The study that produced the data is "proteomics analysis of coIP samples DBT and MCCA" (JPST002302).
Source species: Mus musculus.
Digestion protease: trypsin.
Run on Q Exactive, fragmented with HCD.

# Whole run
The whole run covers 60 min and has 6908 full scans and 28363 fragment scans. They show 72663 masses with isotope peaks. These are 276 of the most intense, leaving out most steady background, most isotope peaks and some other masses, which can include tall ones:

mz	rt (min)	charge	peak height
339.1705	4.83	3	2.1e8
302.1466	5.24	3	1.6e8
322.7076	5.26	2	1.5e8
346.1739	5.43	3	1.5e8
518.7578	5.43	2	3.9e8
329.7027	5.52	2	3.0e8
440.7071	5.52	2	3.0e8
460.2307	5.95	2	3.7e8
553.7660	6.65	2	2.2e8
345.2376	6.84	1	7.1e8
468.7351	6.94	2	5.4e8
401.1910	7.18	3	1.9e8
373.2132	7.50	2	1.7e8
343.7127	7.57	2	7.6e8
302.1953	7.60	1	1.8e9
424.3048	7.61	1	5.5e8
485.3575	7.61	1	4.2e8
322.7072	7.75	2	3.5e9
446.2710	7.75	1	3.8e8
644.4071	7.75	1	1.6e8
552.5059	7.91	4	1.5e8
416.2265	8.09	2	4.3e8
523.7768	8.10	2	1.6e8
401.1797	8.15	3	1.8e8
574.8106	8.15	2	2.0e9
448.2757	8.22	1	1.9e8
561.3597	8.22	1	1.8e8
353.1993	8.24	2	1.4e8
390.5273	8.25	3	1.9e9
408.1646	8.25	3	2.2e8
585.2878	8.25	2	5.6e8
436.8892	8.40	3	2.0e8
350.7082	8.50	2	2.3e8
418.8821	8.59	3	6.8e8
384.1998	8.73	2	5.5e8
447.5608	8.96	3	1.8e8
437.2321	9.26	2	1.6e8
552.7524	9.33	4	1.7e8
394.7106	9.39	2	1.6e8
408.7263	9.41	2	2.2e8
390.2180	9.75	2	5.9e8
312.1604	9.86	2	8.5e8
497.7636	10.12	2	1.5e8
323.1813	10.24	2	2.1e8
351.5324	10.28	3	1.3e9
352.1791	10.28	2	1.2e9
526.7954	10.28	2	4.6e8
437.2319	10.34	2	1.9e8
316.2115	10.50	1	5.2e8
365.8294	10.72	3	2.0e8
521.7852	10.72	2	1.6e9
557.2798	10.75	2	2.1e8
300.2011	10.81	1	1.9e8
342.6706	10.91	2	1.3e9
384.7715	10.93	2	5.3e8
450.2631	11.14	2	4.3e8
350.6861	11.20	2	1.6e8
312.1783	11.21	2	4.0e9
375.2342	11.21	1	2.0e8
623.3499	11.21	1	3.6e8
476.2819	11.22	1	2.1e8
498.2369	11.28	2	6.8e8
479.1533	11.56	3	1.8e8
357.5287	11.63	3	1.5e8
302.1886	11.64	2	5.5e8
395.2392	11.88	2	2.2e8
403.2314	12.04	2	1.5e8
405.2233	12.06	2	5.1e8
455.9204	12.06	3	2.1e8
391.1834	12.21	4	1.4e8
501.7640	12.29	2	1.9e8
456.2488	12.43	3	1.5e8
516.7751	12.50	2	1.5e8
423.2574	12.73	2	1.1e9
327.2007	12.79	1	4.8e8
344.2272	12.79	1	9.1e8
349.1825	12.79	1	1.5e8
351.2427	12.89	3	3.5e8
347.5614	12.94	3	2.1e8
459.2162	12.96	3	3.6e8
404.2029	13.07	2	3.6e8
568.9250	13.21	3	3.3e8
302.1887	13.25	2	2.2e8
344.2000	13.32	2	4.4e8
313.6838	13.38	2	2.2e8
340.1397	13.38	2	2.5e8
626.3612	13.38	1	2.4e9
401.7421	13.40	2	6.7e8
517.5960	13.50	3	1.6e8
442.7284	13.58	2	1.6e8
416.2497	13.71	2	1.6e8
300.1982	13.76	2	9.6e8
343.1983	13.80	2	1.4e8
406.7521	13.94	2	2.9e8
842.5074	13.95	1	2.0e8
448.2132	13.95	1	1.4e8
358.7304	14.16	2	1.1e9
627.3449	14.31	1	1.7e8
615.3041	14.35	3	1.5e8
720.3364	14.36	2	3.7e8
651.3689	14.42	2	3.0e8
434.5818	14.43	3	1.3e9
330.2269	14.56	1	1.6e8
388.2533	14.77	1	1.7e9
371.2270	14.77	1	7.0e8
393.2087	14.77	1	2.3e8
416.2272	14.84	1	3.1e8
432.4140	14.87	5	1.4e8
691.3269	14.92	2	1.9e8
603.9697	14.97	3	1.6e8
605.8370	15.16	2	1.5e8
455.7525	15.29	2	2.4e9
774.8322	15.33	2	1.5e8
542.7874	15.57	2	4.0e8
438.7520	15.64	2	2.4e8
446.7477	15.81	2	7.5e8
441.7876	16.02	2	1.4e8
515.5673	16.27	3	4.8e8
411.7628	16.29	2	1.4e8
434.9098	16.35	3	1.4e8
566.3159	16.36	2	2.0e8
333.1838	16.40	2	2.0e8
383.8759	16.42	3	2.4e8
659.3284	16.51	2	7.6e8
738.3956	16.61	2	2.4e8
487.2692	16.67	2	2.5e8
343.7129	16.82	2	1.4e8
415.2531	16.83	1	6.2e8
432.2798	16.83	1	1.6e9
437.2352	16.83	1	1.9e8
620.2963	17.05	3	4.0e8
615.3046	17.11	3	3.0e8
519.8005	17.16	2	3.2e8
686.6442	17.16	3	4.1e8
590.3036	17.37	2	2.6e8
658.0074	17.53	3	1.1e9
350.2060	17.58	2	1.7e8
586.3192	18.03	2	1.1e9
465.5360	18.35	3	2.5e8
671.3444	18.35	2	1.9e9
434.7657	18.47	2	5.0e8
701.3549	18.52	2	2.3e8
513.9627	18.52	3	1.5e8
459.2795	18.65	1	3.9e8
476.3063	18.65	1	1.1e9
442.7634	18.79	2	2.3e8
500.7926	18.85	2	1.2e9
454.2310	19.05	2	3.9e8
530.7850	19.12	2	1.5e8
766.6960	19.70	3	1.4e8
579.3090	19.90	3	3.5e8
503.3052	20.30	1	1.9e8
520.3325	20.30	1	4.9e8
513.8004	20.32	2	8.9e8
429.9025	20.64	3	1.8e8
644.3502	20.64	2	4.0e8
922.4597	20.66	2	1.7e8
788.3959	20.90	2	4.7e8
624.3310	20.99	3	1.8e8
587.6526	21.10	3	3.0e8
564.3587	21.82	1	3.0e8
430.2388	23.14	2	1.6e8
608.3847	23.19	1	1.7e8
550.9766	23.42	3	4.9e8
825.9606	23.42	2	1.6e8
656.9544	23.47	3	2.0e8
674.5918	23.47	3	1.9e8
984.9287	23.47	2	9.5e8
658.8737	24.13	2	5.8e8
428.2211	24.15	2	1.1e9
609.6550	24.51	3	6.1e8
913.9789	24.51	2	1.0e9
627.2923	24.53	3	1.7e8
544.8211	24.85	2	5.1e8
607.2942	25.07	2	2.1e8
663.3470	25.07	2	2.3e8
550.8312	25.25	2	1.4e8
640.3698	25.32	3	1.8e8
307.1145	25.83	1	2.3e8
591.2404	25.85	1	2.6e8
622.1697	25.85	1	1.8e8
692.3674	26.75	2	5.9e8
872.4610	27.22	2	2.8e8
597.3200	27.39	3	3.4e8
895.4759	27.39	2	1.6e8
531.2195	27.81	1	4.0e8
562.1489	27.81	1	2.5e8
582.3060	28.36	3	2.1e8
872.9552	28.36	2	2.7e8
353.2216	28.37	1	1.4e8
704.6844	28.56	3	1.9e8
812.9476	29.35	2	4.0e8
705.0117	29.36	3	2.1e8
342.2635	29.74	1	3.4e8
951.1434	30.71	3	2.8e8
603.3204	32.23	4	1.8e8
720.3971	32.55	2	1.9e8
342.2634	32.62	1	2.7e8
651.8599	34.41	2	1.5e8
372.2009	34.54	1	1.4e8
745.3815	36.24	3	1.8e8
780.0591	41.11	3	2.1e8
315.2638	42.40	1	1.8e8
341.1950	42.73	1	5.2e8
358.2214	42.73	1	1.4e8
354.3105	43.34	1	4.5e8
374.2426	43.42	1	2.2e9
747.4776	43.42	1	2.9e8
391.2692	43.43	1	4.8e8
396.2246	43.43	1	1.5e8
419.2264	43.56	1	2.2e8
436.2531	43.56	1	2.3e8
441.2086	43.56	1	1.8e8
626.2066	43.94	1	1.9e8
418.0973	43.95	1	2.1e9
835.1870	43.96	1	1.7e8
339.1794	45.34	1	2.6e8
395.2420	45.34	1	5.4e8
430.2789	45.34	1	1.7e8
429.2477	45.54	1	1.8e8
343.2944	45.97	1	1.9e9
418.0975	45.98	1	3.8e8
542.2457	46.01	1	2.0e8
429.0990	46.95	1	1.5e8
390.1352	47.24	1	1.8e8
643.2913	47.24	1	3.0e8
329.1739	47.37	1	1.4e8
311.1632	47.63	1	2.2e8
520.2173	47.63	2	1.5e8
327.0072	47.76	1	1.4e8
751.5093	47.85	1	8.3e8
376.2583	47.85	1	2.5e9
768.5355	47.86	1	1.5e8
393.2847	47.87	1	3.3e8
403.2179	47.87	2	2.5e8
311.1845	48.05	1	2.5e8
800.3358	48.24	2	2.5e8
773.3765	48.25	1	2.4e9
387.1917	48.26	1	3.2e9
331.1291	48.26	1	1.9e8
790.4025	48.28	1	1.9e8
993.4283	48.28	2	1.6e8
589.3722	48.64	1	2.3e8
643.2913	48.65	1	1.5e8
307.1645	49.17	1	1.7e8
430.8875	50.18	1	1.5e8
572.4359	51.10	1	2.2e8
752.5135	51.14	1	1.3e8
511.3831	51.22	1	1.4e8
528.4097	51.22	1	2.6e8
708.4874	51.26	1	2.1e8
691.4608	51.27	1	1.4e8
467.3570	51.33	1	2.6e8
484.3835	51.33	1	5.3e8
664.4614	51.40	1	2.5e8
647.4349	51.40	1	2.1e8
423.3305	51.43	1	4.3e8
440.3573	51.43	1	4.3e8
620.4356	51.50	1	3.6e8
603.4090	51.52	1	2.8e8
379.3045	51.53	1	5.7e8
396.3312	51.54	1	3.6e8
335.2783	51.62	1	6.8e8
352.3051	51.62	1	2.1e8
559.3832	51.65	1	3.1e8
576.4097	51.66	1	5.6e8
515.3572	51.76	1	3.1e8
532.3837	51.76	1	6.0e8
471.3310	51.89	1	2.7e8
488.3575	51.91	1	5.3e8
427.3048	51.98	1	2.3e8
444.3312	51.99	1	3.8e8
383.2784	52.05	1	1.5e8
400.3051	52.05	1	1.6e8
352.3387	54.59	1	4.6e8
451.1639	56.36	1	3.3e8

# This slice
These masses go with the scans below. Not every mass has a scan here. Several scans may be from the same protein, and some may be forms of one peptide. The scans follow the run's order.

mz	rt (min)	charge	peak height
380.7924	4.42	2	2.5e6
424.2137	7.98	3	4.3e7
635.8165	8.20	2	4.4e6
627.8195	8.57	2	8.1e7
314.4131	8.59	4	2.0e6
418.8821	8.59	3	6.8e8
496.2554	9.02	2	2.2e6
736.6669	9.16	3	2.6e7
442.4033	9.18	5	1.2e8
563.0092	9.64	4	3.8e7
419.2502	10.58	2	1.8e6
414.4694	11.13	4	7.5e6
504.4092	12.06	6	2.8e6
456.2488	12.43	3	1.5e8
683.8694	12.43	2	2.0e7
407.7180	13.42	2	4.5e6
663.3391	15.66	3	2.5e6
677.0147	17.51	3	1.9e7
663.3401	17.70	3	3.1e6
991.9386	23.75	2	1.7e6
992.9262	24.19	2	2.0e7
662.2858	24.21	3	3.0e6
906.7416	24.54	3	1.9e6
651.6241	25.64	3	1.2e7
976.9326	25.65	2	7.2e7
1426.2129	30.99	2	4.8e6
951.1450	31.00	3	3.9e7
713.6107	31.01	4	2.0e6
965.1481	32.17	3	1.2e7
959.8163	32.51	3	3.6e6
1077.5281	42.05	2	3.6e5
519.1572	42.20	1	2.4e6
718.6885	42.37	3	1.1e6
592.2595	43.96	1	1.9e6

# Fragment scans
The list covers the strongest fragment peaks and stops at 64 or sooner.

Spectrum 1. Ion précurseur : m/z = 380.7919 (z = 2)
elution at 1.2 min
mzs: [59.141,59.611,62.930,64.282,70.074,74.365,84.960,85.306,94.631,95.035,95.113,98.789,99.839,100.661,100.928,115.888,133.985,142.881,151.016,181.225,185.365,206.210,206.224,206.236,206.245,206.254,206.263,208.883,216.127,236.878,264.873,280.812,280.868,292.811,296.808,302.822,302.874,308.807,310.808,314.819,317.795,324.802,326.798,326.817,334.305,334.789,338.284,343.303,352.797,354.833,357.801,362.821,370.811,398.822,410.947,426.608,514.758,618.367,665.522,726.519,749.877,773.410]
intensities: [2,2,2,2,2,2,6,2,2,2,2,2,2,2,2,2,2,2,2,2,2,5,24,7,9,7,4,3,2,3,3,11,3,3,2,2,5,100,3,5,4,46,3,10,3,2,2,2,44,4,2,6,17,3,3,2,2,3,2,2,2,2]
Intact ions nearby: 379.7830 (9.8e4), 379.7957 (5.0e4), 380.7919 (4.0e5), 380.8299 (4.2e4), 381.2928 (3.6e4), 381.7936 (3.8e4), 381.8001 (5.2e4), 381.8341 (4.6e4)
Identified fragments: none made
Proposed peptides: none found

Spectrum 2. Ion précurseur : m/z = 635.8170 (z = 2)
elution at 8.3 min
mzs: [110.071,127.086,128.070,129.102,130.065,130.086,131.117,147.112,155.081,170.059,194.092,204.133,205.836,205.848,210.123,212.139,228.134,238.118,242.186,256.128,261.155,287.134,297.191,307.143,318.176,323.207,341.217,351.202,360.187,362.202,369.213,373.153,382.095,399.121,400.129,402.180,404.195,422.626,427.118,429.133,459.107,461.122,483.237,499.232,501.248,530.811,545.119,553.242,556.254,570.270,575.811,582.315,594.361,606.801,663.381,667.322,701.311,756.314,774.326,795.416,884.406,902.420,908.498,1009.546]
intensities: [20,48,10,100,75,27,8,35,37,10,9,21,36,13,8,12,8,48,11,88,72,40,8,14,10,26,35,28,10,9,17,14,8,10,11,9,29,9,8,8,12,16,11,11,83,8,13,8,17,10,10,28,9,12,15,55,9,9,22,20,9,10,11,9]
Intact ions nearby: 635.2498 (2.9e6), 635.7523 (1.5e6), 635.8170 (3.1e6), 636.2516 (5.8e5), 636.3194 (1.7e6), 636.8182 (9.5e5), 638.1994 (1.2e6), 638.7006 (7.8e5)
Identified fragments:
147.112: y1 +K
307.143: y2 +C[Carbamidomethyl]
404.195: y3 +P
501.248: y4 +P
774.326: y6 +P[Oxidation]C[Carbamidomethyl]
902.420: y7 +K
155.081: b2 +GP
256.128: b3 +T
369.213: b4 +I
129.102: y1-H2O
130.086: y1-NH3
483.237: y4-H2O
238.118: b3-H2O
351.202: b4-H2O
127.086: a2
228.134: a3
341.217: a4
402.180: internal-KP[Oxidation]C[Carbamidomethyl]
499.232: internal-KP[Oxidation]C[Carbamidomethyl]P
Proposed peptides:
* GPTIKP[Oxidation]C[Carbamidomethyl]PPC[Carbamidomethyl]K, 75%
* something unlisted, 25%
Protein: Immunoglobulin heavy constant gamma 2A (Ighg2a, P01865) (or a close relative), if the peptide is right

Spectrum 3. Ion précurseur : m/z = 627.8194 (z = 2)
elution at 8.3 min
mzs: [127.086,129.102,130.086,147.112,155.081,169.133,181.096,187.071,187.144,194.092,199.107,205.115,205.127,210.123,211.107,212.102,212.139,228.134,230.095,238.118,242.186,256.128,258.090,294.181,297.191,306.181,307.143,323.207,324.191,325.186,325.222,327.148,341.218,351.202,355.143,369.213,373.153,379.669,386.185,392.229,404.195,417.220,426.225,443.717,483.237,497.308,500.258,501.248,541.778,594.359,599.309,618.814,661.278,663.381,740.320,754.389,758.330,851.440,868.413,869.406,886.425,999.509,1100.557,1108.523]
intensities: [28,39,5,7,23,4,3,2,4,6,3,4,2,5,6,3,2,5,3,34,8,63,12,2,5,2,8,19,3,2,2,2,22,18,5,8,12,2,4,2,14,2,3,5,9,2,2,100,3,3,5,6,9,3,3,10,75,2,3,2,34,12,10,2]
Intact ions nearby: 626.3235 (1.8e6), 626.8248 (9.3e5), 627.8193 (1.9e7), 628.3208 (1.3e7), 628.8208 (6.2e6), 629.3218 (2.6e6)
Identified fragments:
147.112: y1 +K
307.143: y2 +C[Carbamidomethyl]
404.195: y3 +P
501.248: y4 +P
661.278: y5 +C[Carbamidomethyl]
758.330: y6 +P
379.669: y6++
886.425: y7 +K
443.717: y7++
999.509: y8 +I
500.258: y8++
1100.557: y9 +T
599.309: y10++ +P
155.081: b2 +GP
256.128: b3 +T
369.213: b4 +I
497.308: b5 +K
594.359: b6 +P
754.389: b7 +C[Carbamidomethyl]
851.440: b8 +P
426.225: b8++
1108.523: b10 +PC[Carbamidomethyl]
129.102: y1-H2O
130.086: y1-NH3
386.185: y3-H2O
483.237: y4-H2O
869.406: y7-NH3
541.778: y9-H2O++
238.118: b3-H2O
351.202: b4-H2O
417.220: b8-H2O++
127.086: a2
228.134: a3
341.218: a4
618.814: precursor-H2O++
181.096: internal-PT-H2O
199.107: internal-PT
230.095: internal-PC[Carbamidomethyl]-CO
242.186: internal-IK
258.090: internal-PC[Carbamidomethyl]
355.143: internal-PC[Carbamidomethyl]P
Proposed peptides:
* GPTIKPC[Carbamidomethyl]PPC[Carbamidomethyl]K, 99%
Protein: Immunoglobulin heavy constant gamma 2A (Ighg2a, P01865) (or a close relative)

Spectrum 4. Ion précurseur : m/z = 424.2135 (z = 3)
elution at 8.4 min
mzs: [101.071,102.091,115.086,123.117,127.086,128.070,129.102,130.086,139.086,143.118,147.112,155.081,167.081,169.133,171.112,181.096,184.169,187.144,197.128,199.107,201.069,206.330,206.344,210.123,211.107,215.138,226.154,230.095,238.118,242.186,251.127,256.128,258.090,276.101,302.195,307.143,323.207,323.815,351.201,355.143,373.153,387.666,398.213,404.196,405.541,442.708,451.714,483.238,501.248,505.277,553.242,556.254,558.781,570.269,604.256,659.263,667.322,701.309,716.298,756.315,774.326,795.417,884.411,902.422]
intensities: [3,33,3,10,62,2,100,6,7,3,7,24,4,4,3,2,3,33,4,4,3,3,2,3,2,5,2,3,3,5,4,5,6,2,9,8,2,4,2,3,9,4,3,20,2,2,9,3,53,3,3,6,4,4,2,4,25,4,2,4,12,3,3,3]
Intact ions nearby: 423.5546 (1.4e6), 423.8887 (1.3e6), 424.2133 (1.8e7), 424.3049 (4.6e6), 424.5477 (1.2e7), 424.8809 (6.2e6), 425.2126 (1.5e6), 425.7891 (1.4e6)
Against scan 3, the neutral mass is about 15.99 Da heavier. Shared peaks include scan 3's b2, b3, y1, y2, y3 and y4. Shifted by that mass, divided by the ion's charge: scan 3's y6 to 774.326, y6++ to 387.666, y7 to 902.422, y7++ to 451.714.
Identified fragments:
147.112: y1 +K
307.143: y2 +C[Carbamidomethyl]
404.196: y3 +P
501.248: y4 +P
251.127: y4++
774.326: y6 +P[Oxidation]C[Carbamidomethyl]
387.666: y6++
902.422: y7 +K
451.714: y7++
558.781: y9++ +TI
155.081: b2 +GP
256.128: b3 +T
129.102: y1-H2O
130.086: y1-NH3
483.238: y4-H2O
238.118: b3-H2O
351.201: b4-H2O
127.086: a2
355.143: internal-C[Carbamidomethyl]PP
Proposed peptides:
* GPTIKP[Oxidation]C[Carbamidomethyl]PPC[Carbamidomethyl]K, 90%
Protein: Immunoglobulin heavy constant gamma 2A (Ighg2a, P01865) (or a close relative)

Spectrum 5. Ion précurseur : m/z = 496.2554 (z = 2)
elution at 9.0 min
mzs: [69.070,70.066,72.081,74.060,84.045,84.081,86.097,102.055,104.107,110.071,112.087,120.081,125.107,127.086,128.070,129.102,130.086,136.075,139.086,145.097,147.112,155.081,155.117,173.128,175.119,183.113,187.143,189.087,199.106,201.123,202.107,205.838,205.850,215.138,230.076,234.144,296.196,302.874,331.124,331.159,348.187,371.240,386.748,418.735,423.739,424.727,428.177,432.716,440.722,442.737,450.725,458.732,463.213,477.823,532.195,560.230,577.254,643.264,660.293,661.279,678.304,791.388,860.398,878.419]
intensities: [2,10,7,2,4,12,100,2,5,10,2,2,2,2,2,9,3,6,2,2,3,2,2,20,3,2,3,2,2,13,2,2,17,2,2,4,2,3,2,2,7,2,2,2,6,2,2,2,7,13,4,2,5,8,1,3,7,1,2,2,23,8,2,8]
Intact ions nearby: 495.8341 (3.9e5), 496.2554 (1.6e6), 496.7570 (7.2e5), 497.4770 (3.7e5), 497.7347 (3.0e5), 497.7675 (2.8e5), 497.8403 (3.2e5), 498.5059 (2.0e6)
Identified fragments:
147.112: y1 +K
234.144: y2 +S
348.187: y3 +N
463.213: y4 +D
577.254: y5 +N
678.304: y6 +T
791.388: y7 +I
878.419: y8 +S
201.123: b2 +LS
129.102: y1-H2O
130.086: y1-NH3
331.159: y3-NH3
560.230: y5-NH3
660.293: y6-H2O
661.279: y6-NH3
183.113: b2-H2O
296.196: b3-H2O
173.128: a2
187.143: internal-IT-CO
215.138: internal-IT
230.076: internal-ND
331.124: internal-TND
74.060: imm T
84.081: imm K-NH3
86.097: imm L/I
Proposed peptides:
* LSITNDNSK, 75%
* something unlisted, 25%

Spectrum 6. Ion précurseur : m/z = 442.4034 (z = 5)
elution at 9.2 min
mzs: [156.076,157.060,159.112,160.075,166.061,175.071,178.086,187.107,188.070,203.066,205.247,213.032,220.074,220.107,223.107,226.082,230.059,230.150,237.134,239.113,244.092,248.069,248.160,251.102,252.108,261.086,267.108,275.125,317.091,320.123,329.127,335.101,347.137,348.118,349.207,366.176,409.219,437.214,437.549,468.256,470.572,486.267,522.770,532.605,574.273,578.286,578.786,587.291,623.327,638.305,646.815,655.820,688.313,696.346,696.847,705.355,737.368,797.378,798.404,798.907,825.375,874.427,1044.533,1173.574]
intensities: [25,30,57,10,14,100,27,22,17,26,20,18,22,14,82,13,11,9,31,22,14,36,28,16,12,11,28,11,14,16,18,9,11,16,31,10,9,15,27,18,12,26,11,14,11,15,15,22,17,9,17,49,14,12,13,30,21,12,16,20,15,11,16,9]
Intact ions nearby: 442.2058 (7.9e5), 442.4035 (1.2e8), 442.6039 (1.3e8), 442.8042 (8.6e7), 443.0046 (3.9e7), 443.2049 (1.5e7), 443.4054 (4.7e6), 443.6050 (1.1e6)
Identified fragments:
248.160: y2 +TK
349.207: y3 +T
486.267: y4 +H
623.327: y5 +H
737.368: y6 +N
874.427: y7 +H
1044.533: y9 +GL
522.770: y9++
1173.574: y10 +E
587.291: y10++
655.820: y11++ +H
437.549: y11+++
705.355: y12++ +V
470.572: y12+++
798.404: y14++ +SV
532.605: y14+++
203.066: b2 +N[Deamidated]S
230.150: y2-H2O
468.256: y4-H2O
578.286: y10-H2O++
646.815: y11-H2O++
696.346: y12-H2O++
696.847: y12-NH3++
348.118: b3-H2O
175.071: a2
159.112: internal-SV-CO
187.107: internal-SV
220.074: internal-SC[Carbamidomethyl]-CO
223.107: internal-SY-CO
230.059: internal-SC[Carbamidomethyl]-H2O
237.134: internal-VH
239.113: internal-HT
248.069: internal-SC[Carbamidomethyl]
251.102: internal-SY
252.108: internal-HN
267.108: internal-HE
275.125: internal-HH
317.091: internal-SC[Carbamidomethyl]S-H2O
329.127: internal-C[Carbamidomethyl]SV-H2O
335.101: internal-SC[Carbamidomethyl]S
347.137: internal-C[Carbamidomethyl]SV
366.176: internal-VHE
437.214: internal-HEGL
578.786: y10-H2O++ 13C
798.907: y14++ 13C
Proposed peptides:
* N[Deamidated]SYSC[Carbamidomethyl]SVVHEGLHNHHTTK, 95%
Protein: Immunoglobulin heavy constant gamma 2A (Ighg2a, P01865) (or a close relative)

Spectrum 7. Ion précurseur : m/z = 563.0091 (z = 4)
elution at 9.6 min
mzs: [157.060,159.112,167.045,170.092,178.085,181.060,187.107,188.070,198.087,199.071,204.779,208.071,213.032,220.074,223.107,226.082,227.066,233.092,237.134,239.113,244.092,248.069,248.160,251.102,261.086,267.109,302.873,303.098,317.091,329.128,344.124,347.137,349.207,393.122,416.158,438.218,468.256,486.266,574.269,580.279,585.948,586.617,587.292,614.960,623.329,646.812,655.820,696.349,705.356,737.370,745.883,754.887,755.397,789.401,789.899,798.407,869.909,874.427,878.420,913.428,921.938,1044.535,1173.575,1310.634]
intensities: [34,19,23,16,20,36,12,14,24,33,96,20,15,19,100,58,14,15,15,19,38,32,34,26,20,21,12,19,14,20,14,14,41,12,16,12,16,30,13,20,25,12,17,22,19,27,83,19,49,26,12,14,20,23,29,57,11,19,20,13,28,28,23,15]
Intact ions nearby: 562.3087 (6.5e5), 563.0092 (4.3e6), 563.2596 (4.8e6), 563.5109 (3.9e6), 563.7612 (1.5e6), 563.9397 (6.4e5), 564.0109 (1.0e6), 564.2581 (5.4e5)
Relative to scan 6, the neutral mass is about 41.03 Da heavier. Recurring here: that scan's y6, y7, y9, y10, y10++, y11++, y12++ and y14++. Moved by the same mass: that scan's b2 to 244.092.
Identified fragments:
248.160: y2 +TK
349.207: y3 +T
486.266: y4 +H
623.329: y5 +H
737.370: y6 +N
874.427: y7 +H
1044.535: y9 +GL
1173.575: y10 +E
587.292: y10++
1310.634: y11 +H
655.820: y11++
705.356: y12++ +V
754.887: y13++ +V
798.407: y14++ +S
878.420: y15++ +C[Carbamidomethyl]
585.948: y15+++
921.938: y16++ +S
614.960: y16+++
157.060: b1 +[Acetyl]-N
244.092: b2 +S
468.256: y4-H2O
646.812: y11-H2O++
696.349: y12-H2O++
745.883: y13-H2O++
789.401: y14-H2O++
789.899: y14-NH3++
869.909: y15-NH3++
913.428: y16-NH3++
226.082: b2-H2O
227.066: b2-NH3
159.112: internal-SV-CO
187.107: internal-SV
220.074: internal-SC[Carbamidomethyl]-CO
223.107: internal-SY-CO
233.092: internal-SY-H2O
237.134: internal-VH
239.113: internal-HT
248.069: internal-SC[Carbamidomethyl]
251.102: internal-SY
267.109: internal-HE
329.128: internal-C[Carbamidomethyl]SV-H2O
347.137: internal-C[Carbamidomethyl]SV
Proposed peptides:
* [Acetyl]-NSYSC[Carbamidomethyl]SVVHEGLHNHHTTK, 80%
* something unlisted, 20%
Protein: Immunoglobulin heavy constant gamma 2A (Ighg2a, P01865) (or a close relative), if the peptide is right

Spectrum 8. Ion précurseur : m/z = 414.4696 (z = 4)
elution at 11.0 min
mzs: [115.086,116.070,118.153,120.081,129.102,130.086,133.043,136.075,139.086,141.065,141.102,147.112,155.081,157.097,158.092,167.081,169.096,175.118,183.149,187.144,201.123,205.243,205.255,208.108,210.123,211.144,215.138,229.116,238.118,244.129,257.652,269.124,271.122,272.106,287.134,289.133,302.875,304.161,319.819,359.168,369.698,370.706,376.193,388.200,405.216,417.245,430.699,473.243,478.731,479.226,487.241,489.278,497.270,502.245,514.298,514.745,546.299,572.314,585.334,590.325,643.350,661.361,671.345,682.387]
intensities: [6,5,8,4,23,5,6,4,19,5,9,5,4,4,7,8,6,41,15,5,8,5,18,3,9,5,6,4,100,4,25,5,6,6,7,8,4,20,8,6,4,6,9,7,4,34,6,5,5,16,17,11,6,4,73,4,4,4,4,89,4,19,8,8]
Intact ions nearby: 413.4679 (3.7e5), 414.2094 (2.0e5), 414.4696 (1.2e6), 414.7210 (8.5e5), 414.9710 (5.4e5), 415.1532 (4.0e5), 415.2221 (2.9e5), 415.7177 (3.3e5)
Identified fragments:
175.118: y1 +R
304.161: y2 +E
417.245: y3 +I
514.298: y4 +P
257.652: y4++
585.334: y5 +A
682.387: y6 +P
289.133: b2 +C[Carbamidomethyl]K
388.200: b3 +V
502.245: b4 +N
430.699: b7++ +N[Deamidated]KD
487.241: b8++ +L
158.092: y1-NH3
287.134: y2-NH3
497.270: y4-NH3
271.122: b2-H2O
272.106: b2-NH3
478.731: b8-NH3++
133.043: a1
Proposed peptides:
* C[Carbamidomethyl]KVNN[Deamidated]KDLPAPIER, 75%
* C[Carbamidomethyl]KVN[Deamidated]NKDLPAPIER, 15%
The site of the modification is ambiguous.
Protein: Immunoglobulin heavy constant gamma 2A (Ighg2a, P01865) (or a close relative)

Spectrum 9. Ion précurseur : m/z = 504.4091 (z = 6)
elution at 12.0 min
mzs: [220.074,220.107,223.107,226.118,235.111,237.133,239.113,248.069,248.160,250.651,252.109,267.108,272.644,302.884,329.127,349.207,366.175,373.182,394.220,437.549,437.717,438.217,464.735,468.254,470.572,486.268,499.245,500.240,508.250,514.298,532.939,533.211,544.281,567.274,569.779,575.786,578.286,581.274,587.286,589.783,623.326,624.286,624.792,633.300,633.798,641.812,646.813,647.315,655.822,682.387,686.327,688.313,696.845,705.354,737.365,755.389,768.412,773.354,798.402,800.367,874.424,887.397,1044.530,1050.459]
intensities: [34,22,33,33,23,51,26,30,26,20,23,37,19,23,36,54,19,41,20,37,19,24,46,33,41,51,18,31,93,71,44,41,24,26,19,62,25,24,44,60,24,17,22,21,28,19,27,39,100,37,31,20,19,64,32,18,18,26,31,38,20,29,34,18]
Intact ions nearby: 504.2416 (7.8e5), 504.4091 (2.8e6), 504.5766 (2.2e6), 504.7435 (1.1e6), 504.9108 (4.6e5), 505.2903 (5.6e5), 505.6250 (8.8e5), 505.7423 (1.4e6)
Identified fragments:
248.160: y2 +TK
349.207: y3 +T
486.268: y4 +H
623.326: y5 +H
737.365: y6 +N
874.424: y7 +H
437.717: y7++
1044.530: y9 +GL
587.286: y10++ +E
655.822: y11++ +H
437.549: y11+++
705.354: y12++ +V
470.572: y12+++
798.402: y14++ +SV
464.735: b7++
508.250: b8++ +S
589.783: b9++ +Y
633.300: b10++ +S
468.254: y4-H2O
578.286: y10-H2O++
646.813: y11-H2O++
696.845: y12-NH3++
226.118: b2-NH3
499.245: b8-H2O++
581.274: b9-NH3++
624.286: b10-H2O++
624.792: b10-NH3++
220.074: internal-SC[Carbamidomethyl]-CO
237.133: internal-VH
239.113: internal-HT
248.069: internal-SC[Carbamidomethyl]
252.109: internal-HN
267.108: internal-HE
366.175: internal-VHE
438.217: y7++ 13C
633.798: b10++ 13C
647.315: y11-H2O++ 13C
Proposed peptides:
* KNWVERN[Deamidated]SYSC[Carbamidomethyl]SVVHEGLHNHHTTK with an M+1 precursor, 60%
* KN[Deamidated]WVERNSYSC[Carbamidomethyl]SVVHEGLHNHHTTK with an M+1 precursor, 30%
Protein: Immunoglobulin heavy constant gamma 2A (Ighg2a, P01865) (or a close relative)

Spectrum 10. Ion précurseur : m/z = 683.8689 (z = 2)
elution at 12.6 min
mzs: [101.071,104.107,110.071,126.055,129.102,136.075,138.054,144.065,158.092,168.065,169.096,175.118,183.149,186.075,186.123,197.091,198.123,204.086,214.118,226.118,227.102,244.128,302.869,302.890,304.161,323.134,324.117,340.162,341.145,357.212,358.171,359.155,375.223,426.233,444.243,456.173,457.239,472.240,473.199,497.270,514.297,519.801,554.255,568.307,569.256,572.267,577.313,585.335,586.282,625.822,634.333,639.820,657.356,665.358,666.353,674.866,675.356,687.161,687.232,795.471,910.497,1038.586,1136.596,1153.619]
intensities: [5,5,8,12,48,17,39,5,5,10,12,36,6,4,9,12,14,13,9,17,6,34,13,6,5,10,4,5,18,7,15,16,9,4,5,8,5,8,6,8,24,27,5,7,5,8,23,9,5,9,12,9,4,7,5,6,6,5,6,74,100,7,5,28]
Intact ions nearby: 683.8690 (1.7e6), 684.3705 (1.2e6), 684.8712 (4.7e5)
Identified fragments:
175.118: y1 +R
304.161: y2 +E
514.297: y4 +PI
585.335: y5 +A
795.471: y7 +LP
910.497: y8 +D
1038.586: y9 +K
519.801: y9++
1153.619: y10 +N[Deamidated]
577.313: y10++
634.333: y11++ +N
214.118: b2 +VN
457.239: b4 +N[Deamidated]K
572.267: b5 +D
158.092: y1-NH3
497.270: y4-NH3
568.307: y5-NH3
665.358: y6-NH3
1136.596: y10-NH3
625.822: y11-NH3++
197.091: b2-NH3
554.255: b5-H2O
186.123: a2
674.866: precursor-H2O++
675.356: precursor-NH3++
169.096: internal-PA
244.128: internal-N[Deamidated]K
357.212: internal-KDL
358.171: internal-NN[Deamidated]K
359.155: internal-N[Deamidated]KD
472.240: internal-N[Deamidated]KDL
473.199: internal-NN[Deamidated]KD
Proposed peptides:
* VNN[Deamidated]KDLPAPIER, 99%
Protein: Immunoglobulin heavy constant gamma 2A (Ighg2a, P01865) (or a close relative)

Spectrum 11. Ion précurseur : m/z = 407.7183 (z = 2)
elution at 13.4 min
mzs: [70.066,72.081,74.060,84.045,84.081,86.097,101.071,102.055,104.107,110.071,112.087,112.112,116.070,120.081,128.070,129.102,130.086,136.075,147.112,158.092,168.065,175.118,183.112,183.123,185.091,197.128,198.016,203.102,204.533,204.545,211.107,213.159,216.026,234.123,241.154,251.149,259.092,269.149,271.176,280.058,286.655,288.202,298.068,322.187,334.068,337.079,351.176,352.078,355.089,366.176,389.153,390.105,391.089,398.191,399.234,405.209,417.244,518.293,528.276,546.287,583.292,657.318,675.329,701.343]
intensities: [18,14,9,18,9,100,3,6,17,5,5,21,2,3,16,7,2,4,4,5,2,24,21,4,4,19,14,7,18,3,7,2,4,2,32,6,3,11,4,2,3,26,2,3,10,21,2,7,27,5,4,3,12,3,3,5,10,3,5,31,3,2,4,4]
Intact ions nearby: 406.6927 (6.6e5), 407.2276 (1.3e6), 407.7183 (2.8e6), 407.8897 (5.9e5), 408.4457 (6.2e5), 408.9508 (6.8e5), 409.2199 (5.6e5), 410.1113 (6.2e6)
Identified fragments:
147.112: y1 +K
417.244: y4 +QAA
546.287: y5 +E
675.329: y6 +E
269.149: b2 +[Delta:H(2)C(2)]-IE
398.191: b3 +E
129.102: y1-H2O
130.086: y1-NH3
271.176: y3-H2O
399.234: y4-H2O
528.276: y5-H2O
657.318: y6-H2O
112.112: a1
241.154: a2
84.045: imm E-H2O
84.081: imm K-NH3
86.097: imm L/I
101.071: imm Q
102.055: imm E
Proposed peptides:
* [Delta:H(2)C(2)]-IEEQAAK, 60%
* something unlisted, 40%
Protein: Complement C5 (C5, P06684), if the peptide is right

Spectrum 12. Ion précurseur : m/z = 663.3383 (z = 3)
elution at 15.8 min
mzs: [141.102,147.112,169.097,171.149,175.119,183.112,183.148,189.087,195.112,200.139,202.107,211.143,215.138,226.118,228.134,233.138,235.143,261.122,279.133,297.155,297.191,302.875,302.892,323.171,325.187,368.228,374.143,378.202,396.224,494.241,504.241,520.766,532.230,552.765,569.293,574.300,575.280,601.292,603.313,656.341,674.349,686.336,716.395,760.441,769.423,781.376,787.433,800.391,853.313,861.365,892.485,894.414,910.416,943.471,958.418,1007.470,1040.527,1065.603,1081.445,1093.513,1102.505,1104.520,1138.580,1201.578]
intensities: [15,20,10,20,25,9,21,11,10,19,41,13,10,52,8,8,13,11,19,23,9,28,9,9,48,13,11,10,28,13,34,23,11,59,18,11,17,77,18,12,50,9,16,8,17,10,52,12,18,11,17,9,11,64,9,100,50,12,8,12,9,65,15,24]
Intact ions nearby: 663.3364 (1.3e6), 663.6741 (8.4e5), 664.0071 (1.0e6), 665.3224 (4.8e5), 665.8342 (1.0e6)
Identified fragments: none made
Proposed peptides: unassigned

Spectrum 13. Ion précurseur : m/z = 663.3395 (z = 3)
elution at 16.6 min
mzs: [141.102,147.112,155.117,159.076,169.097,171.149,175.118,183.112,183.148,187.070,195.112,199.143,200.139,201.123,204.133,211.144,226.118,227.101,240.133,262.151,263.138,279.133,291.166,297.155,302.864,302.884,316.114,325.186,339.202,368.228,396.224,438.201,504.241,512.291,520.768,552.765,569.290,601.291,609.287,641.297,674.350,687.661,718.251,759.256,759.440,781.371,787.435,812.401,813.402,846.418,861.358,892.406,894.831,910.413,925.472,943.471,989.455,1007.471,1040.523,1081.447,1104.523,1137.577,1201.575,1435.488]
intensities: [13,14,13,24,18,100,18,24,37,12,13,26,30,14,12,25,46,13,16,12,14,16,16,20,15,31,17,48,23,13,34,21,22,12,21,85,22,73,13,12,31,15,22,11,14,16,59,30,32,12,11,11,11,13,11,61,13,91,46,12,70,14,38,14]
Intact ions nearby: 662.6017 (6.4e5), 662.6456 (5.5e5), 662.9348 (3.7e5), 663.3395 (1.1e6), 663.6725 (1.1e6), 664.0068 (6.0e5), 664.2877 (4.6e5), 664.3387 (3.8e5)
Identified fragments: none made
Proposed peptides: no confident match

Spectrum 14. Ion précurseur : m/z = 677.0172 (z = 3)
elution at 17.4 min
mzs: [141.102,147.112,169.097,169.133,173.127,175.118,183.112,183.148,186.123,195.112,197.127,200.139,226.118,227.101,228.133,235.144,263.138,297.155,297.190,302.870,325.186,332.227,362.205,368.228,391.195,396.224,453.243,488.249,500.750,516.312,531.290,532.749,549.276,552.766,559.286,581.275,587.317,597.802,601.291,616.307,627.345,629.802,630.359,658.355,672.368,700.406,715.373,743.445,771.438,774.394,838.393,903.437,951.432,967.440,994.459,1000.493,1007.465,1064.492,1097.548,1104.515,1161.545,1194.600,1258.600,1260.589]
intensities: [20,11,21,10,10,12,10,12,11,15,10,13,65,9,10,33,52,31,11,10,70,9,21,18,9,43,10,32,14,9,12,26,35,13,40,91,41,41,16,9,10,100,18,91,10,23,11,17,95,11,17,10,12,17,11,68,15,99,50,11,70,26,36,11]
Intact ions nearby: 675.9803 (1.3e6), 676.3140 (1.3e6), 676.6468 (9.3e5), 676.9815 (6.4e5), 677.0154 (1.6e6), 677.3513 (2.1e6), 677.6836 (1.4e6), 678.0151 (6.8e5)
Identified fragments:
147.112: y1 +K
332.227: y2 +K[Carbamidomethyl]
838.393: y6
967.440: y7 +E
1064.492: y8 +P
532.749: y8++
1161.545: y9 +P
581.275: y9++
1258.600: y10 +P
629.802: y10++
169.097: b2 +AP
297.155: b3 +Q
396.224: b4 +V
559.286: b5 +Y
658.355: b6 +V
771.438: b7 +L
516.312: y4-CH4SO
774.394: y6-CH4SO
903.437: y7-CH4SO
1000.493: y8-CH4SO
500.750: y8-CH4SO++
1097.548: y9-CH4SO
549.276: y9-CH4SO++
1194.600: y10-CH4SO
597.802: y10-CH4SO++
141.102: a2
368.228: a4
531.290: a5
630.359: a6
743.445: a7
195.112: internal-PP
200.139: internal-QV-CO
226.118: internal-PQ
227.101: internal-PE
228.133: internal-QV
235.144: internal-VY-CO
263.138: internal-VY
325.186: internal-PQV
362.205: internal-VYV
391.195: internal-QVY
488.249: internal-PQVY
587.317: internal-PQVYV
700.406: internal-PQVYVL
Proposed peptides:
* APQVYVLPPPEEEM[Oxidation]TK[Carbamidomethyl]K, 80%
* APQVYVLPPPEEEM[Oxidation]TKK[Carbamidomethyl], 5%
The site of the modification is ambiguous.
Protein: Immunoglobulin heavy constant gamma 2A (Ighg2a, P01865) (or a close relative)

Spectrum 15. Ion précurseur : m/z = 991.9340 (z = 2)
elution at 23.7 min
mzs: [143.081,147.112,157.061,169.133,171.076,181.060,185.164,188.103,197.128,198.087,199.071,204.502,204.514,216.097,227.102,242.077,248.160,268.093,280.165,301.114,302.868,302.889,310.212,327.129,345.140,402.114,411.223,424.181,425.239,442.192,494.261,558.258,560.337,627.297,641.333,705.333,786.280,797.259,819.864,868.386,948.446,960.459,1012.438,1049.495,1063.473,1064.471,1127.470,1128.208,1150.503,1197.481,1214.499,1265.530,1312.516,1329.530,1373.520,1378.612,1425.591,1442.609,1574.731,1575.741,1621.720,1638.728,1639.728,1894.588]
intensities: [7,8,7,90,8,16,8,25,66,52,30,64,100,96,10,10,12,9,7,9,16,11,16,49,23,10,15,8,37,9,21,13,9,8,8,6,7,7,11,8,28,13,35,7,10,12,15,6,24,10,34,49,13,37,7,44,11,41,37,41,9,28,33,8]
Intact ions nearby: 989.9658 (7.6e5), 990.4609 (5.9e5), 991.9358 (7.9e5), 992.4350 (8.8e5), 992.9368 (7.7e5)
Identified fragments: none made
Proposed peptides: unassigned

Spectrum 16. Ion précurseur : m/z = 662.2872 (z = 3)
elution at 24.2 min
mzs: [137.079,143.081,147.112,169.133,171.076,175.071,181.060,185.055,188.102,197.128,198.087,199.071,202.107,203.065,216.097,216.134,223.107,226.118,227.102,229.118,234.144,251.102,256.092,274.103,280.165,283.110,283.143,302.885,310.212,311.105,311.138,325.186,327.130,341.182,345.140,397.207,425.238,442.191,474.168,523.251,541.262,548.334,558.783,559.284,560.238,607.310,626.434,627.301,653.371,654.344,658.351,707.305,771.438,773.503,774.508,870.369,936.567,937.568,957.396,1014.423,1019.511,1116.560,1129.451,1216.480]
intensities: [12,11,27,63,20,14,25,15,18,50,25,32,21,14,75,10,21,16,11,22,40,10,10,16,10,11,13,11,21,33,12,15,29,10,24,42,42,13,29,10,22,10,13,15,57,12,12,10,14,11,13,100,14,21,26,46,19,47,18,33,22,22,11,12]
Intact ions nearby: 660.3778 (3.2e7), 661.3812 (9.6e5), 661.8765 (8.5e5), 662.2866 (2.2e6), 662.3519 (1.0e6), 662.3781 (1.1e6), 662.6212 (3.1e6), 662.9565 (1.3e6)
Identified fragments:
147.112: y1 +K
234.144: y2 +S
397.207: y3 +Y
560.238: y4 +M[Dioxidation]
707.305: y5 +F
870.369: y6 +Y
957.396: y7 +S
1014.423: y8 +G
1129.451: y9 +D
1216.480: y10 +S
216.097: b2 +NT
345.140: b3 +E
442.191: b4 +P
541.262: b5 +V
654.344: b6 +L
216.134: y2-H2O
198.087: b2-H2O
199.071: b2-NH3
327.130: b3-H2O
523.251: b5-H2O
188.102: a2
169.133: internal-PV-CO
175.071: internal-DS-CO
185.055: internal-DS-H2O
197.128: internal-PV
203.065: internal-DS
223.107: internal-SY-CO
227.102: internal-EP
229.118: internal-LD
251.102: internal-SY
283.110: internal-FM[Dioxidation]-CO
283.143: internal-YF-CO
310.212: internal-PVL
311.105: internal-FM[Dioxidation]
311.138: internal-YF
425.238: internal-PVLD
474.168: internal-YFM[Dioxidation]
627.301: internal-PVLDSD
Proposed peptides:
* NTEPVLDSDGSYFM[Dioxidation]YSK, 90%
Protein: Immunoglobulin heavy constant gamma 2A (Ighg2a, P01865) (or a close relative)

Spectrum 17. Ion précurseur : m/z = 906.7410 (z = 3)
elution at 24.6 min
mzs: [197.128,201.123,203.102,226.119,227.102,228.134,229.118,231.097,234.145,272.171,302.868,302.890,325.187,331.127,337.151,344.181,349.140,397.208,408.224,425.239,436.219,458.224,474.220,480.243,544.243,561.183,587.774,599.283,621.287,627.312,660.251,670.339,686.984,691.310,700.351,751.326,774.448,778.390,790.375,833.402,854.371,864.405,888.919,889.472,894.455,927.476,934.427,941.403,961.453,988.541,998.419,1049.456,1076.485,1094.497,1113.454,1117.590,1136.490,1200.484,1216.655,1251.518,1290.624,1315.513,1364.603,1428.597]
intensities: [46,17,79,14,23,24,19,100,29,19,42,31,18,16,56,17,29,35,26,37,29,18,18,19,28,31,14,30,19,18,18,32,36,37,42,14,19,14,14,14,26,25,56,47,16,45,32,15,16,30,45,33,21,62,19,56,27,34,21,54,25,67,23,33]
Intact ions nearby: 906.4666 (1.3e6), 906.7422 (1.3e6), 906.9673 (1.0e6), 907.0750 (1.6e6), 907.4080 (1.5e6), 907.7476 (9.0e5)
Identified fragments:
234.145: y2 +SK
397.208: y3 +Y
544.243: y4 +M[Oxidation]
691.310: y5 +F
854.371: y6 +Y
941.403: y7 +S
998.419: y8 +G
1113.454: y9 +D
1200.484: y10 +S
1315.513: y11 +D
1428.597: y12 +L
231.097: b2 +TE
344.181: b3 +L
458.224: b4 +N
621.287: b5 +Y
864.405: b7 +KN[Deamidated]
1094.497: b9 +TE
1290.624: b11 +PV
480.243: y4-CH4SO
627.312: y5-CH4SO
337.151: y5-H2O++
790.375: y6-CH4SO
934.427: y8-CH4SO
1049.456: y9-CH4SO
1136.490: y10-CH4SO
1251.518: y11-CH4SO
1364.603: y12-CH4SO
1076.485: b9-H2O
203.102: a2
197.128: internal-PV
201.123: internal-LD-CO
227.102: internal-EP
228.134: internal-LN
229.118: internal-LD
425.239: internal-PVLD
474.220: internal-KN[Deamidated]TE
Proposed peptides:
* TELNYKN[Deamidated]TEPVLDSDGSYFM[Oxidation]YSK, 95%
Protein: Immunoglobulin heavy constant gamma 2A (Ighg2a, P01865) (or a close relative)

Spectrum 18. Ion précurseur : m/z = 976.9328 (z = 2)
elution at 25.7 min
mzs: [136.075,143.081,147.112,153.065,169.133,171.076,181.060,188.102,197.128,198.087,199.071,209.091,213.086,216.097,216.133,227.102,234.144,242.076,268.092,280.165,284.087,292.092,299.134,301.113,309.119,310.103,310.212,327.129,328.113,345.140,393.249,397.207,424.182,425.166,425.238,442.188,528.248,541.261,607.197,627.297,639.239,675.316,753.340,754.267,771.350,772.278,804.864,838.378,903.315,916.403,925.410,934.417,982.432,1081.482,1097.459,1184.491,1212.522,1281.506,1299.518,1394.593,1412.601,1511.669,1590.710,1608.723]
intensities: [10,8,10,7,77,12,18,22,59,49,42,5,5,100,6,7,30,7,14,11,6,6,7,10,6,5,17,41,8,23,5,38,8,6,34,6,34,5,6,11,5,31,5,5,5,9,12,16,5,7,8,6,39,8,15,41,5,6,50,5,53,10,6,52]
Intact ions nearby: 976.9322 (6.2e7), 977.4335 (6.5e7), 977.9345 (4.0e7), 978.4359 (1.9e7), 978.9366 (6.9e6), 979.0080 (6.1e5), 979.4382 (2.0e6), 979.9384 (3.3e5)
Compared with scan 16, this peptide measures about 31.99 Da lighter. Shared peaks include scan 16's b2, b3, b4, b5, y1, y2 and y3. Moved by the same mass: that scan's y4 to 528.248, y5 to 675.316, y6 to 838.378, y7 to 925.410, y8 to 982.432.
Identified fragments:
147.112: y1 +K
234.144: y2 +S
397.207: y3 +Y
528.248: y4 +M
675.316: y5 +F
838.378: y6 +Y
925.410: y7 +S
982.432: y8 +G
1097.459: y9 +D
1184.491: y10 +S
1299.518: y11 +D
1412.601: y12 +L
1511.669: y13 +V
1608.723: y14 +P
804.864: y14++
216.097: b2 +NT
345.140: b3 +E
442.188: b4 +P
541.261: b5 +V
216.133: y2-H2O
1281.506: y11-H2O
1394.593: y12-H2O
1590.710: y14-H2O
198.087: b2-H2O
199.071: b2-NH3
327.129: b3-H2O
328.113: b3-NH3
424.182: b4-H2O
425.166: b4-NH3
188.102: a2
169.133: internal-PV-CO
197.128: internal-PV
209.091: internal-EP-H2O
227.102: internal-EP
310.212: internal-PVL
425.238: internal-PVLD
627.297: internal-PVLDSD
136.075: imm Y
Proposed peptides:
* NTEPVLDSDGSYFMYSK, 99%
Protein: Immunoglobulin heavy constant gamma 2A (Ighg2a, P01865) (or a close relative)

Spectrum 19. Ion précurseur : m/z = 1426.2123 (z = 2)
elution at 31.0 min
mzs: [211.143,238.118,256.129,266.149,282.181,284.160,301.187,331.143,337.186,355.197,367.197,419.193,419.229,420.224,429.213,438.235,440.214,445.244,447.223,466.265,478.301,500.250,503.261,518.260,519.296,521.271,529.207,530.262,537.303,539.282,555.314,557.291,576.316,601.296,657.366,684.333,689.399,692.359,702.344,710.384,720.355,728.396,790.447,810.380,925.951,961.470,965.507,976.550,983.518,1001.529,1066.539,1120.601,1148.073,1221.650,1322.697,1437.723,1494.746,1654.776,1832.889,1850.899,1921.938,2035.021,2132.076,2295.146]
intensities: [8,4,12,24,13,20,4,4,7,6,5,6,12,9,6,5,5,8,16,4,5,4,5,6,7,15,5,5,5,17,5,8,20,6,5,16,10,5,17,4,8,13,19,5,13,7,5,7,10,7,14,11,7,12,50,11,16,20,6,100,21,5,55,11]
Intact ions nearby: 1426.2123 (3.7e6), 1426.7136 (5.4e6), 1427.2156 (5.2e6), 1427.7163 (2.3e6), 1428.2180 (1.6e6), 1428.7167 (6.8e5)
Identified fragments:
519.296: y4
576.316: y5 +G
689.399: y6 +L
790.447: y7 +T
976.550: y9 +SV
1120.601: y11 +GS
1221.650: y12 +T
1322.697: y13 +T
1437.723: y14 +D
1494.746: y15 +G
1654.776: y16 +C[Carbamidomethyl]
1850.899: y18 +PV
925.951: y18++
1921.938: y19 +A
961.470: y19++
2035.021: y20 +L
2132.076: y21 +P
1066.539: y21++
2295.146: y22 +Y
1148.073: y22++
557.291: b6
720.355: b7 +Y
1001.529: b10 +PLA
1832.889: y18-H2O
256.129: b3-H2O
440.214: b5-H2O
539.282: b6-H2O
702.344: b7-H2O
983.518: b10-H2O
692.359: a7
211.143: internal-PL
266.149: internal-PSV-H2O
282.181: internal-PLA
284.160: internal-PSV
331.143: internal-LGC[Carbamidomethyl]
355.197: internal-APSV
445.244: internal-YPLA
447.223: internal-PSVY
478.301: internal-PLAPV
529.207: internal-PVC[Carbamidomethyl]GD
Proposed peptides:
* TTAPSVYPLAPVC[Carbamidomethyl]GDTTGSSVTLGC[Carbamidomethyl]LVK, 99%
Protein: Immunoglobulin heavy constant gamma 2A (Ighg2a, P01865) (or a close relative)

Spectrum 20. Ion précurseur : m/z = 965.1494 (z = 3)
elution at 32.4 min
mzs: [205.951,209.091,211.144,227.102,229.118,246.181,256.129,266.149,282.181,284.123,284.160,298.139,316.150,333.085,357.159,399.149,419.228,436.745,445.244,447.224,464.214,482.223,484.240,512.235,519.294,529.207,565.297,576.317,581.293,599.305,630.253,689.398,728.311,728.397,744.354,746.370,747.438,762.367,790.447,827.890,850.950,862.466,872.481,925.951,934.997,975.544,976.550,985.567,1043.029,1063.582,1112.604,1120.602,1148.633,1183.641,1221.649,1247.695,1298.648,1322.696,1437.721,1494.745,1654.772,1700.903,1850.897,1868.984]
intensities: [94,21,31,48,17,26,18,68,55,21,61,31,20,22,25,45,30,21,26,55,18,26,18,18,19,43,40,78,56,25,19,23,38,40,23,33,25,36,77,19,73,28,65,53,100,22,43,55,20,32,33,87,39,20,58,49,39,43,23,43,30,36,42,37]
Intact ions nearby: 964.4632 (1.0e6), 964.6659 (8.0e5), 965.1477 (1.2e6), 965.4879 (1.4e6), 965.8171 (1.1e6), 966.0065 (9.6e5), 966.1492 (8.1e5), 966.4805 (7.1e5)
Compared with scan 19, the neutral mass is about 42.02 Da heavier. The peaks in common include that scan's y11, y12, y13, y14, y15, y16, y18 and y18++. Shifted by that mass: that scan's b6 to 599.305, b7 to 762.367.
Identified fragments:
246.181: y2 +VK
519.294: y4 +C[Carbamidomethyl]L
576.317: y5 +G
689.398: y6 +L
790.447: y7 +T
976.550: y9 +SV
1063.582: y10 +S
1120.602: y11 +G
1221.649: y12 +T
1322.696: y13 +T
1437.721: y14 +D
1494.745: y15 +G
1654.772: y16 +C[Carbamidomethyl]
827.890: y16++
1850.897: y18 +PV
925.951: y18++
316.150: b3 +[Acetyl]-TTA
599.305: b6 +PSV
762.367: b7 +Y
872.481: y8-NH3
436.745: y8-NH3++
227.102: b2-H2O
298.139: b3-H2O
482.223: b5-H2O
581.293: b6-H2O
744.354: b7-H2O
211.144: internal-PL
256.129: internal-APS
266.149: internal-PSV-H2O
282.181: internal-PLA
284.160: internal-PSV
333.085: internal-C[Carbamidomethyl]GD
357.159: internal-PVC[Carbamidomethyl]
445.244: internal-YPLA
447.224: internal-PSVY
529.207: internal-PVC[Carbamidomethyl]GD
630.253: internal-PVC[Carbamidomethyl]GDT
Proposed peptides:
* [Acetyl]-TTAPSVYPLAPVC[Carbamidomethyl]GDTTGSSVTLGC[Carbamidomethyl]LVK, 75%
* something unlisted, 25%
Protein: Immunoglobulin heavy constant gamma 2A (Ighg2a, P01865) (or a close relative), if the peptide is right

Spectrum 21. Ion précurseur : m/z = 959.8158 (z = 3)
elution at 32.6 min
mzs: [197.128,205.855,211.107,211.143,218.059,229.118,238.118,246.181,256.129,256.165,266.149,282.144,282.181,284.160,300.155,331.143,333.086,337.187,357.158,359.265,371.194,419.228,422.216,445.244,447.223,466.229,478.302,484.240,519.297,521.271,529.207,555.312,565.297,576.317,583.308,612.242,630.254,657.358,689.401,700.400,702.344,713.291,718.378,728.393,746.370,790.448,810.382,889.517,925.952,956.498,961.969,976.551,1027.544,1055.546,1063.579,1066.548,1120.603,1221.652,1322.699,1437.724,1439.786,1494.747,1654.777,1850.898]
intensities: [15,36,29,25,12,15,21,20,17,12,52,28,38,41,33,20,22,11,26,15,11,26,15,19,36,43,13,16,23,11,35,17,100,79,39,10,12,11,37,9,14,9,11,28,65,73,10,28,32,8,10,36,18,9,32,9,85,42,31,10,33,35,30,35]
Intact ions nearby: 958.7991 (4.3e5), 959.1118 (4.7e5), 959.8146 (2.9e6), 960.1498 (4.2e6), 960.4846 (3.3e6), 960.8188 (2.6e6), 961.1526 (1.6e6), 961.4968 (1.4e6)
Against scan 19, the neutral mass is about 26.02 Da heavier. The peaks in common include scan 19's y12, y13, y14, y15, y16, y18, y18++ and y21++. Shifted by that mass: that scan's b6 to 583.308, b7 to 746.370, b10 to 1027.544.
Identified fragments:
246.181: y2 +VK
359.265: y3 +L
519.297: y4 +C[Carbamidomethyl]
576.317: y5 +G
689.401: y6 +L
790.448: y7 +T
889.517: y8 +V
976.551: y9 +S
1063.579: y10 +S
1120.603: y11 +G
1221.652: y12 +T
1322.699: y13 +T
1437.724: y14 +D
1494.747: y15 +G
1654.777: y16 +C[Carbamidomethyl]
1850.898: y18 +PV
925.952: y18++
1066.548: y21++ +PLA
229.118: b2 +[Delta:H(2)C(2)]-TT
300.155: b3 +A
484.240: b5 +PS
583.308: b6 +V
746.370: b7 +Y
1027.544: b10 +PLA
211.107: b2-H2O
282.144: b3-H2O
466.229: b5-H2O
565.297: b6-H2O
555.312: a6
718.378: a7
197.128: internal-PV
211.143: internal-PL
218.059: internal-C[Carbamidomethyl]G
238.118: internal-APS-H2O
256.129: internal-APS
266.149: internal-PSV-H2O
282.181: internal-PLA
284.160: internal-PSV
331.143: internal-LGC[Carbamidomethyl]
333.086: internal-C[Carbamidomethyl]GD
357.158: internal-PVC[Carbamidomethyl]
445.244: internal-YPLA
447.223: internal-PSVY
478.302: internal-PLAPV
529.207: internal-PVC[Carbamidomethyl]GD
630.254: internal-PVC[Carbamidomethyl]GDT
657.358: internal-PSVYPL
Proposed peptides:
* [Delta:H(2)C(2)]-TTAPSVYPLAPVC[Carbamidomethyl]GDTTGSSVTLGC[Carbamidomethyl]LVK, 80%
* something unlisted, 20%
Protein: Immunoglobulin heavy constant gamma 2A (Ighg2a, P01865) (or a close relative), if the peptide is right

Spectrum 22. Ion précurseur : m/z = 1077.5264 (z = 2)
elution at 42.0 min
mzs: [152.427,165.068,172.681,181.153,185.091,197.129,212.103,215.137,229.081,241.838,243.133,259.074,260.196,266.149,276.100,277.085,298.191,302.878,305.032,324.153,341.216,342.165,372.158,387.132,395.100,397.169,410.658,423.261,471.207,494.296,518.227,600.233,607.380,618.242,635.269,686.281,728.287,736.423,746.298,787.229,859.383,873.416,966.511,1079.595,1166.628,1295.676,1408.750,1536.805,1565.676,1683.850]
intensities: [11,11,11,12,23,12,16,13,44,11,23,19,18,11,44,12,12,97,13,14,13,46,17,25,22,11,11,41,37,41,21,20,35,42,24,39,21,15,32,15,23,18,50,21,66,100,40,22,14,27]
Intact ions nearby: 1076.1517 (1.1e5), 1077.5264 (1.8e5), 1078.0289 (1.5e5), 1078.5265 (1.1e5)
Identified fragments:
260.196: y2 +LK
423.261: y3 +Y
494.296: y4 +A
607.380: y5 +L
736.423: y6 +E
966.511: y8 +TE
1079.595: y9 +L
1166.628: y10 +S
1295.676: y11 +E
1408.750: y12 +I
1536.805: y13 +Q
1683.850: y14 +M[Oxidation]
229.081: b2 +[Acetyl]-AD
342.165: b3 +L
471.207: b4 +E
618.242: b5 +M[Oxidation]
746.298: b6 +Q
859.383: b7 +I
324.153: b3-H2O
600.233: b5-H2O
728.287: b6-H2O
197.129: internal-LT-H2O
215.137: internal-LT
243.133: internal-LE
259.074: internal-EM[Oxidation]-H2O
276.100: internal-M[Oxidation]Q
277.085: internal-EM[Oxidation]
518.227: internal-LEM[Oxidation]Q
Proposed peptides:
* [Acetyl]-ADLEM[Oxidation]QIESLTEELAYLK, 85%
* something unlisted, 15%
Protein: Keratin, type I cytoskeletal 10 (KRT10, P13645, Homo sapiens) (or a close relative), a common contaminant

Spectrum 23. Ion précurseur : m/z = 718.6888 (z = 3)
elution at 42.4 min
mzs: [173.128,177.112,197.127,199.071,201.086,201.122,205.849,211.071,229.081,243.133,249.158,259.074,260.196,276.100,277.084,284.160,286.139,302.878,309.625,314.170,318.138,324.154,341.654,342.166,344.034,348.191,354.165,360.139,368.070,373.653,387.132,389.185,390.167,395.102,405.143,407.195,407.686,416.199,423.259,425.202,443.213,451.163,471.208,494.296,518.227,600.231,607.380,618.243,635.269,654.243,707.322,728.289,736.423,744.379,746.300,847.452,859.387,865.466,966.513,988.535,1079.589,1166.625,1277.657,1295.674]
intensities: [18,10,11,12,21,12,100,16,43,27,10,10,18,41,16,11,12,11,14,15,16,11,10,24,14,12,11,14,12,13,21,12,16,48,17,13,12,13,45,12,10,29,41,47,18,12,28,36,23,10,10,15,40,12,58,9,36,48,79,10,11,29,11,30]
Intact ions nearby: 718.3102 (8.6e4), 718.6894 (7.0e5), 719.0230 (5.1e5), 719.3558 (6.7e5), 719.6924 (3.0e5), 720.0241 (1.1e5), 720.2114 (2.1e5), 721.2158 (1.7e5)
The same neutral mass as scan 22, in a different charge state and at about the same time. The peaks in common include that scan's y3, y4, y5, y6, y8, y9, y10 and y11.
Identified fragments:
260.196: y2 +LK
423.259: y3 +Y
494.296: y4 +A
607.380: y5 +L
736.423: y6 +E
865.466: y7 +E
966.513: y8 +T
1079.589: y9 +L
1166.625: y10 +S
1295.674: y11 +E
229.081: b2 +[Acetyl]-AD
342.166: b3 +L
471.208: b4 +E
618.243: b5 +M[Oxidation]
746.300: b6 +Q
859.387: b7 +I
847.452: y7-H2O
1277.657: y11-H2O
211.071: b2-H2O
324.154: b3-H2O
600.231: b5-H2O
728.289: b6-H2O
201.086: a2
314.170: a3
443.213: a4
173.128: internal-SL-CO
201.122: internal-SL
243.133: internal-LE
259.074: internal-EM[Oxidation]-H2O
276.100: internal-M[Oxidation]Q
277.084: internal-EM[Oxidation]
348.191: internal-LAY
360.139: internal-TEE
387.132: internal-EM[Oxidation]Q-H2O
389.185: internal-M[Oxidation]QI
390.167: internal-LEM[Oxidation]
405.143: internal-EM[Oxidation]Q
518.227: internal-LEM[Oxidation]Q
Proposed peptides:
* [Acetyl]-ADLEM[Oxidation]QIESLTEELAYLK, 85%
* something unlisted, 15%
Protein: Keratin, type I cytoskeletal 10 (KRT10, P13645, Homo sapiens) (or a close relative), a common contaminant

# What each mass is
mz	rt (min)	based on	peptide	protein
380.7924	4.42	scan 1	unknown	-
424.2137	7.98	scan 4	GPTIKP[Oxidation]C[Carbamidomethyl]PPC[Carbamidomethyl]K	Ighg2a (or a close relative)
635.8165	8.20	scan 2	GPTIKP[Oxidation]C[Carbamidomethyl]PPC[Carbamidomethyl]K (uncertain)	Ighg2a (or a close relative), if the peptide is right
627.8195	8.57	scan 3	GPTIKPC[Carbamidomethyl]PPC[Carbamidomethyl]K	Ighg2a (or a close relative)
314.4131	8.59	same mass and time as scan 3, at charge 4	GPTIKPC[Carbamidomethyl]PPC[Carbamidomethyl]K	Ighg2a (or a close relative)
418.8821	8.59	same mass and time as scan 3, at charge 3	GPTIKPC[Carbamidomethyl]PPC[Carbamidomethyl]K	Ighg2a (or a close relative)
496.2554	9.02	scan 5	LSITNDNSK (uncertain)	-
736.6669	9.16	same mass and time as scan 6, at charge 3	N[Deamidated]SYSC[Carbamidomethyl]SVVHEGLHNHHTTK	Ighg2a (or a close relative)
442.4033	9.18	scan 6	N[Deamidated]SYSC[Carbamidomethyl]SVVHEGLHNHHTTK	Ighg2a (or a close relative)
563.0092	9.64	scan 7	[Acetyl]-NSYSC[Carbamidomethyl]SVVHEGLHNHHTTK (uncertain)	Ighg2a (or a close relative), if the peptide is right
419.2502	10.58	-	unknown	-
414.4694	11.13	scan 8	C[Carbamidomethyl]KVNN[Deamidated]KDLPAPIER (site uncertain)	Ighg2a (or a close relative)
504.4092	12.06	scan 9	KNWVERN[Deamidated]SYSC[Carbamidomethyl]SVVHEGLHNHHTTK with an M+1 precursor (uncertain)	Ighg2a (or a close relative)
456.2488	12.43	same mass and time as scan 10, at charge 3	VNN[Deamidated]KDLPAPIER	Ighg2a (or a close relative)
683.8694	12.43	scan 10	VNN[Deamidated]KDLPAPIER	Ighg2a (or a close relative)
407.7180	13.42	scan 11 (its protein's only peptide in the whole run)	[Delta:H(2)C(2)]-IEEQAAK (uncertain)	C5, if the peptide is right (rests on one peptide)
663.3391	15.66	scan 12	unknown	-
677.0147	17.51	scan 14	APQVYVLPPPEEEM[Oxidation]TK[Carbamidomethyl]K (site uncertain)	Ighg2a (or a close relative)
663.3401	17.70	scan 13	unknown	-
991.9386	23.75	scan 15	unknown	-
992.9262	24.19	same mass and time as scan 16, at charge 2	NTEPVLDSDGSYFM[Dioxidation]YSK	Ighg2a (or a close relative)
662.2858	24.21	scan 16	NTEPVLDSDGSYFM[Dioxidation]YSK	Ighg2a (or a close relative)
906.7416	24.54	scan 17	TELNYKN[Deamidated]TEPVLDSDGSYFM[Oxidation]YSK	Ighg2a (or a close relative)
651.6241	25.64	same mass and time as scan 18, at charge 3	NTEPVLDSDGSYFMYSK	Ighg2a (or a close relative)
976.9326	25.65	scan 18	NTEPVLDSDGSYFMYSK	Ighg2a (or a close relative)
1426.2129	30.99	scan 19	TTAPSVYPLAPVC[Carbamidomethyl]GDTTGSSVTLGC[Carbamidomethyl]LVK	Ighg2a (or a close relative)
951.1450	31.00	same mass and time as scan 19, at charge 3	TTAPSVYPLAPVC[Carbamidomethyl]GDTTGSSVTLGC[Carbamidomethyl]LVK	Ighg2a (or a close relative)
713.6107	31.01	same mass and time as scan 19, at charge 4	TTAPSVYPLAPVC[Carbamidomethyl]GDTTGSSVTLGC[Carbamidomethyl]LVK	Ighg2a (or a close relative)
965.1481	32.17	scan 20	[Acetyl]-TTAPSVYPLAPVC[Carbamidomethyl]GDTTGSSVTLGC[Carbamidomethyl]LVK (uncertain)	Ighg2a (or a close relative), if the peptide is right
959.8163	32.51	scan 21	[Delta:H(2)C(2)]-TTAPSVYPLAPVC[Carbamidomethyl]GDTTGSSVTLGC[Carbamidomethyl]LVK (uncertain)	Ighg2a (or a close relative), if the peptide is right
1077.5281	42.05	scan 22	[Acetyl]-ADLEM[Oxidation]QIESLTEELAYLK	KRT10 of Homo sapiens (or a close relative), a contaminant
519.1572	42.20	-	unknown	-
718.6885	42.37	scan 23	[Acetyl]-ADLEM[Oxidation]QIESLTEELAYLK	KRT10 of Homo sapiens (or a close relative), a contaminant
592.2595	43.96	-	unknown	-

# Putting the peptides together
- Scans 3, 4, 6, 8, 9, 10, 14, 16, 17, 18 and 19: 9 peptides of Immunoglobulin heavy constant gamma 2A (Ighg2a, P01865). These scans cover residues 2-29, 100-110, 203-216, 227-243, 269-291 and 297-321 of its 398 residues. Each could also come from a close relative. Scans 2, 7, 20 and 21 may belong here too.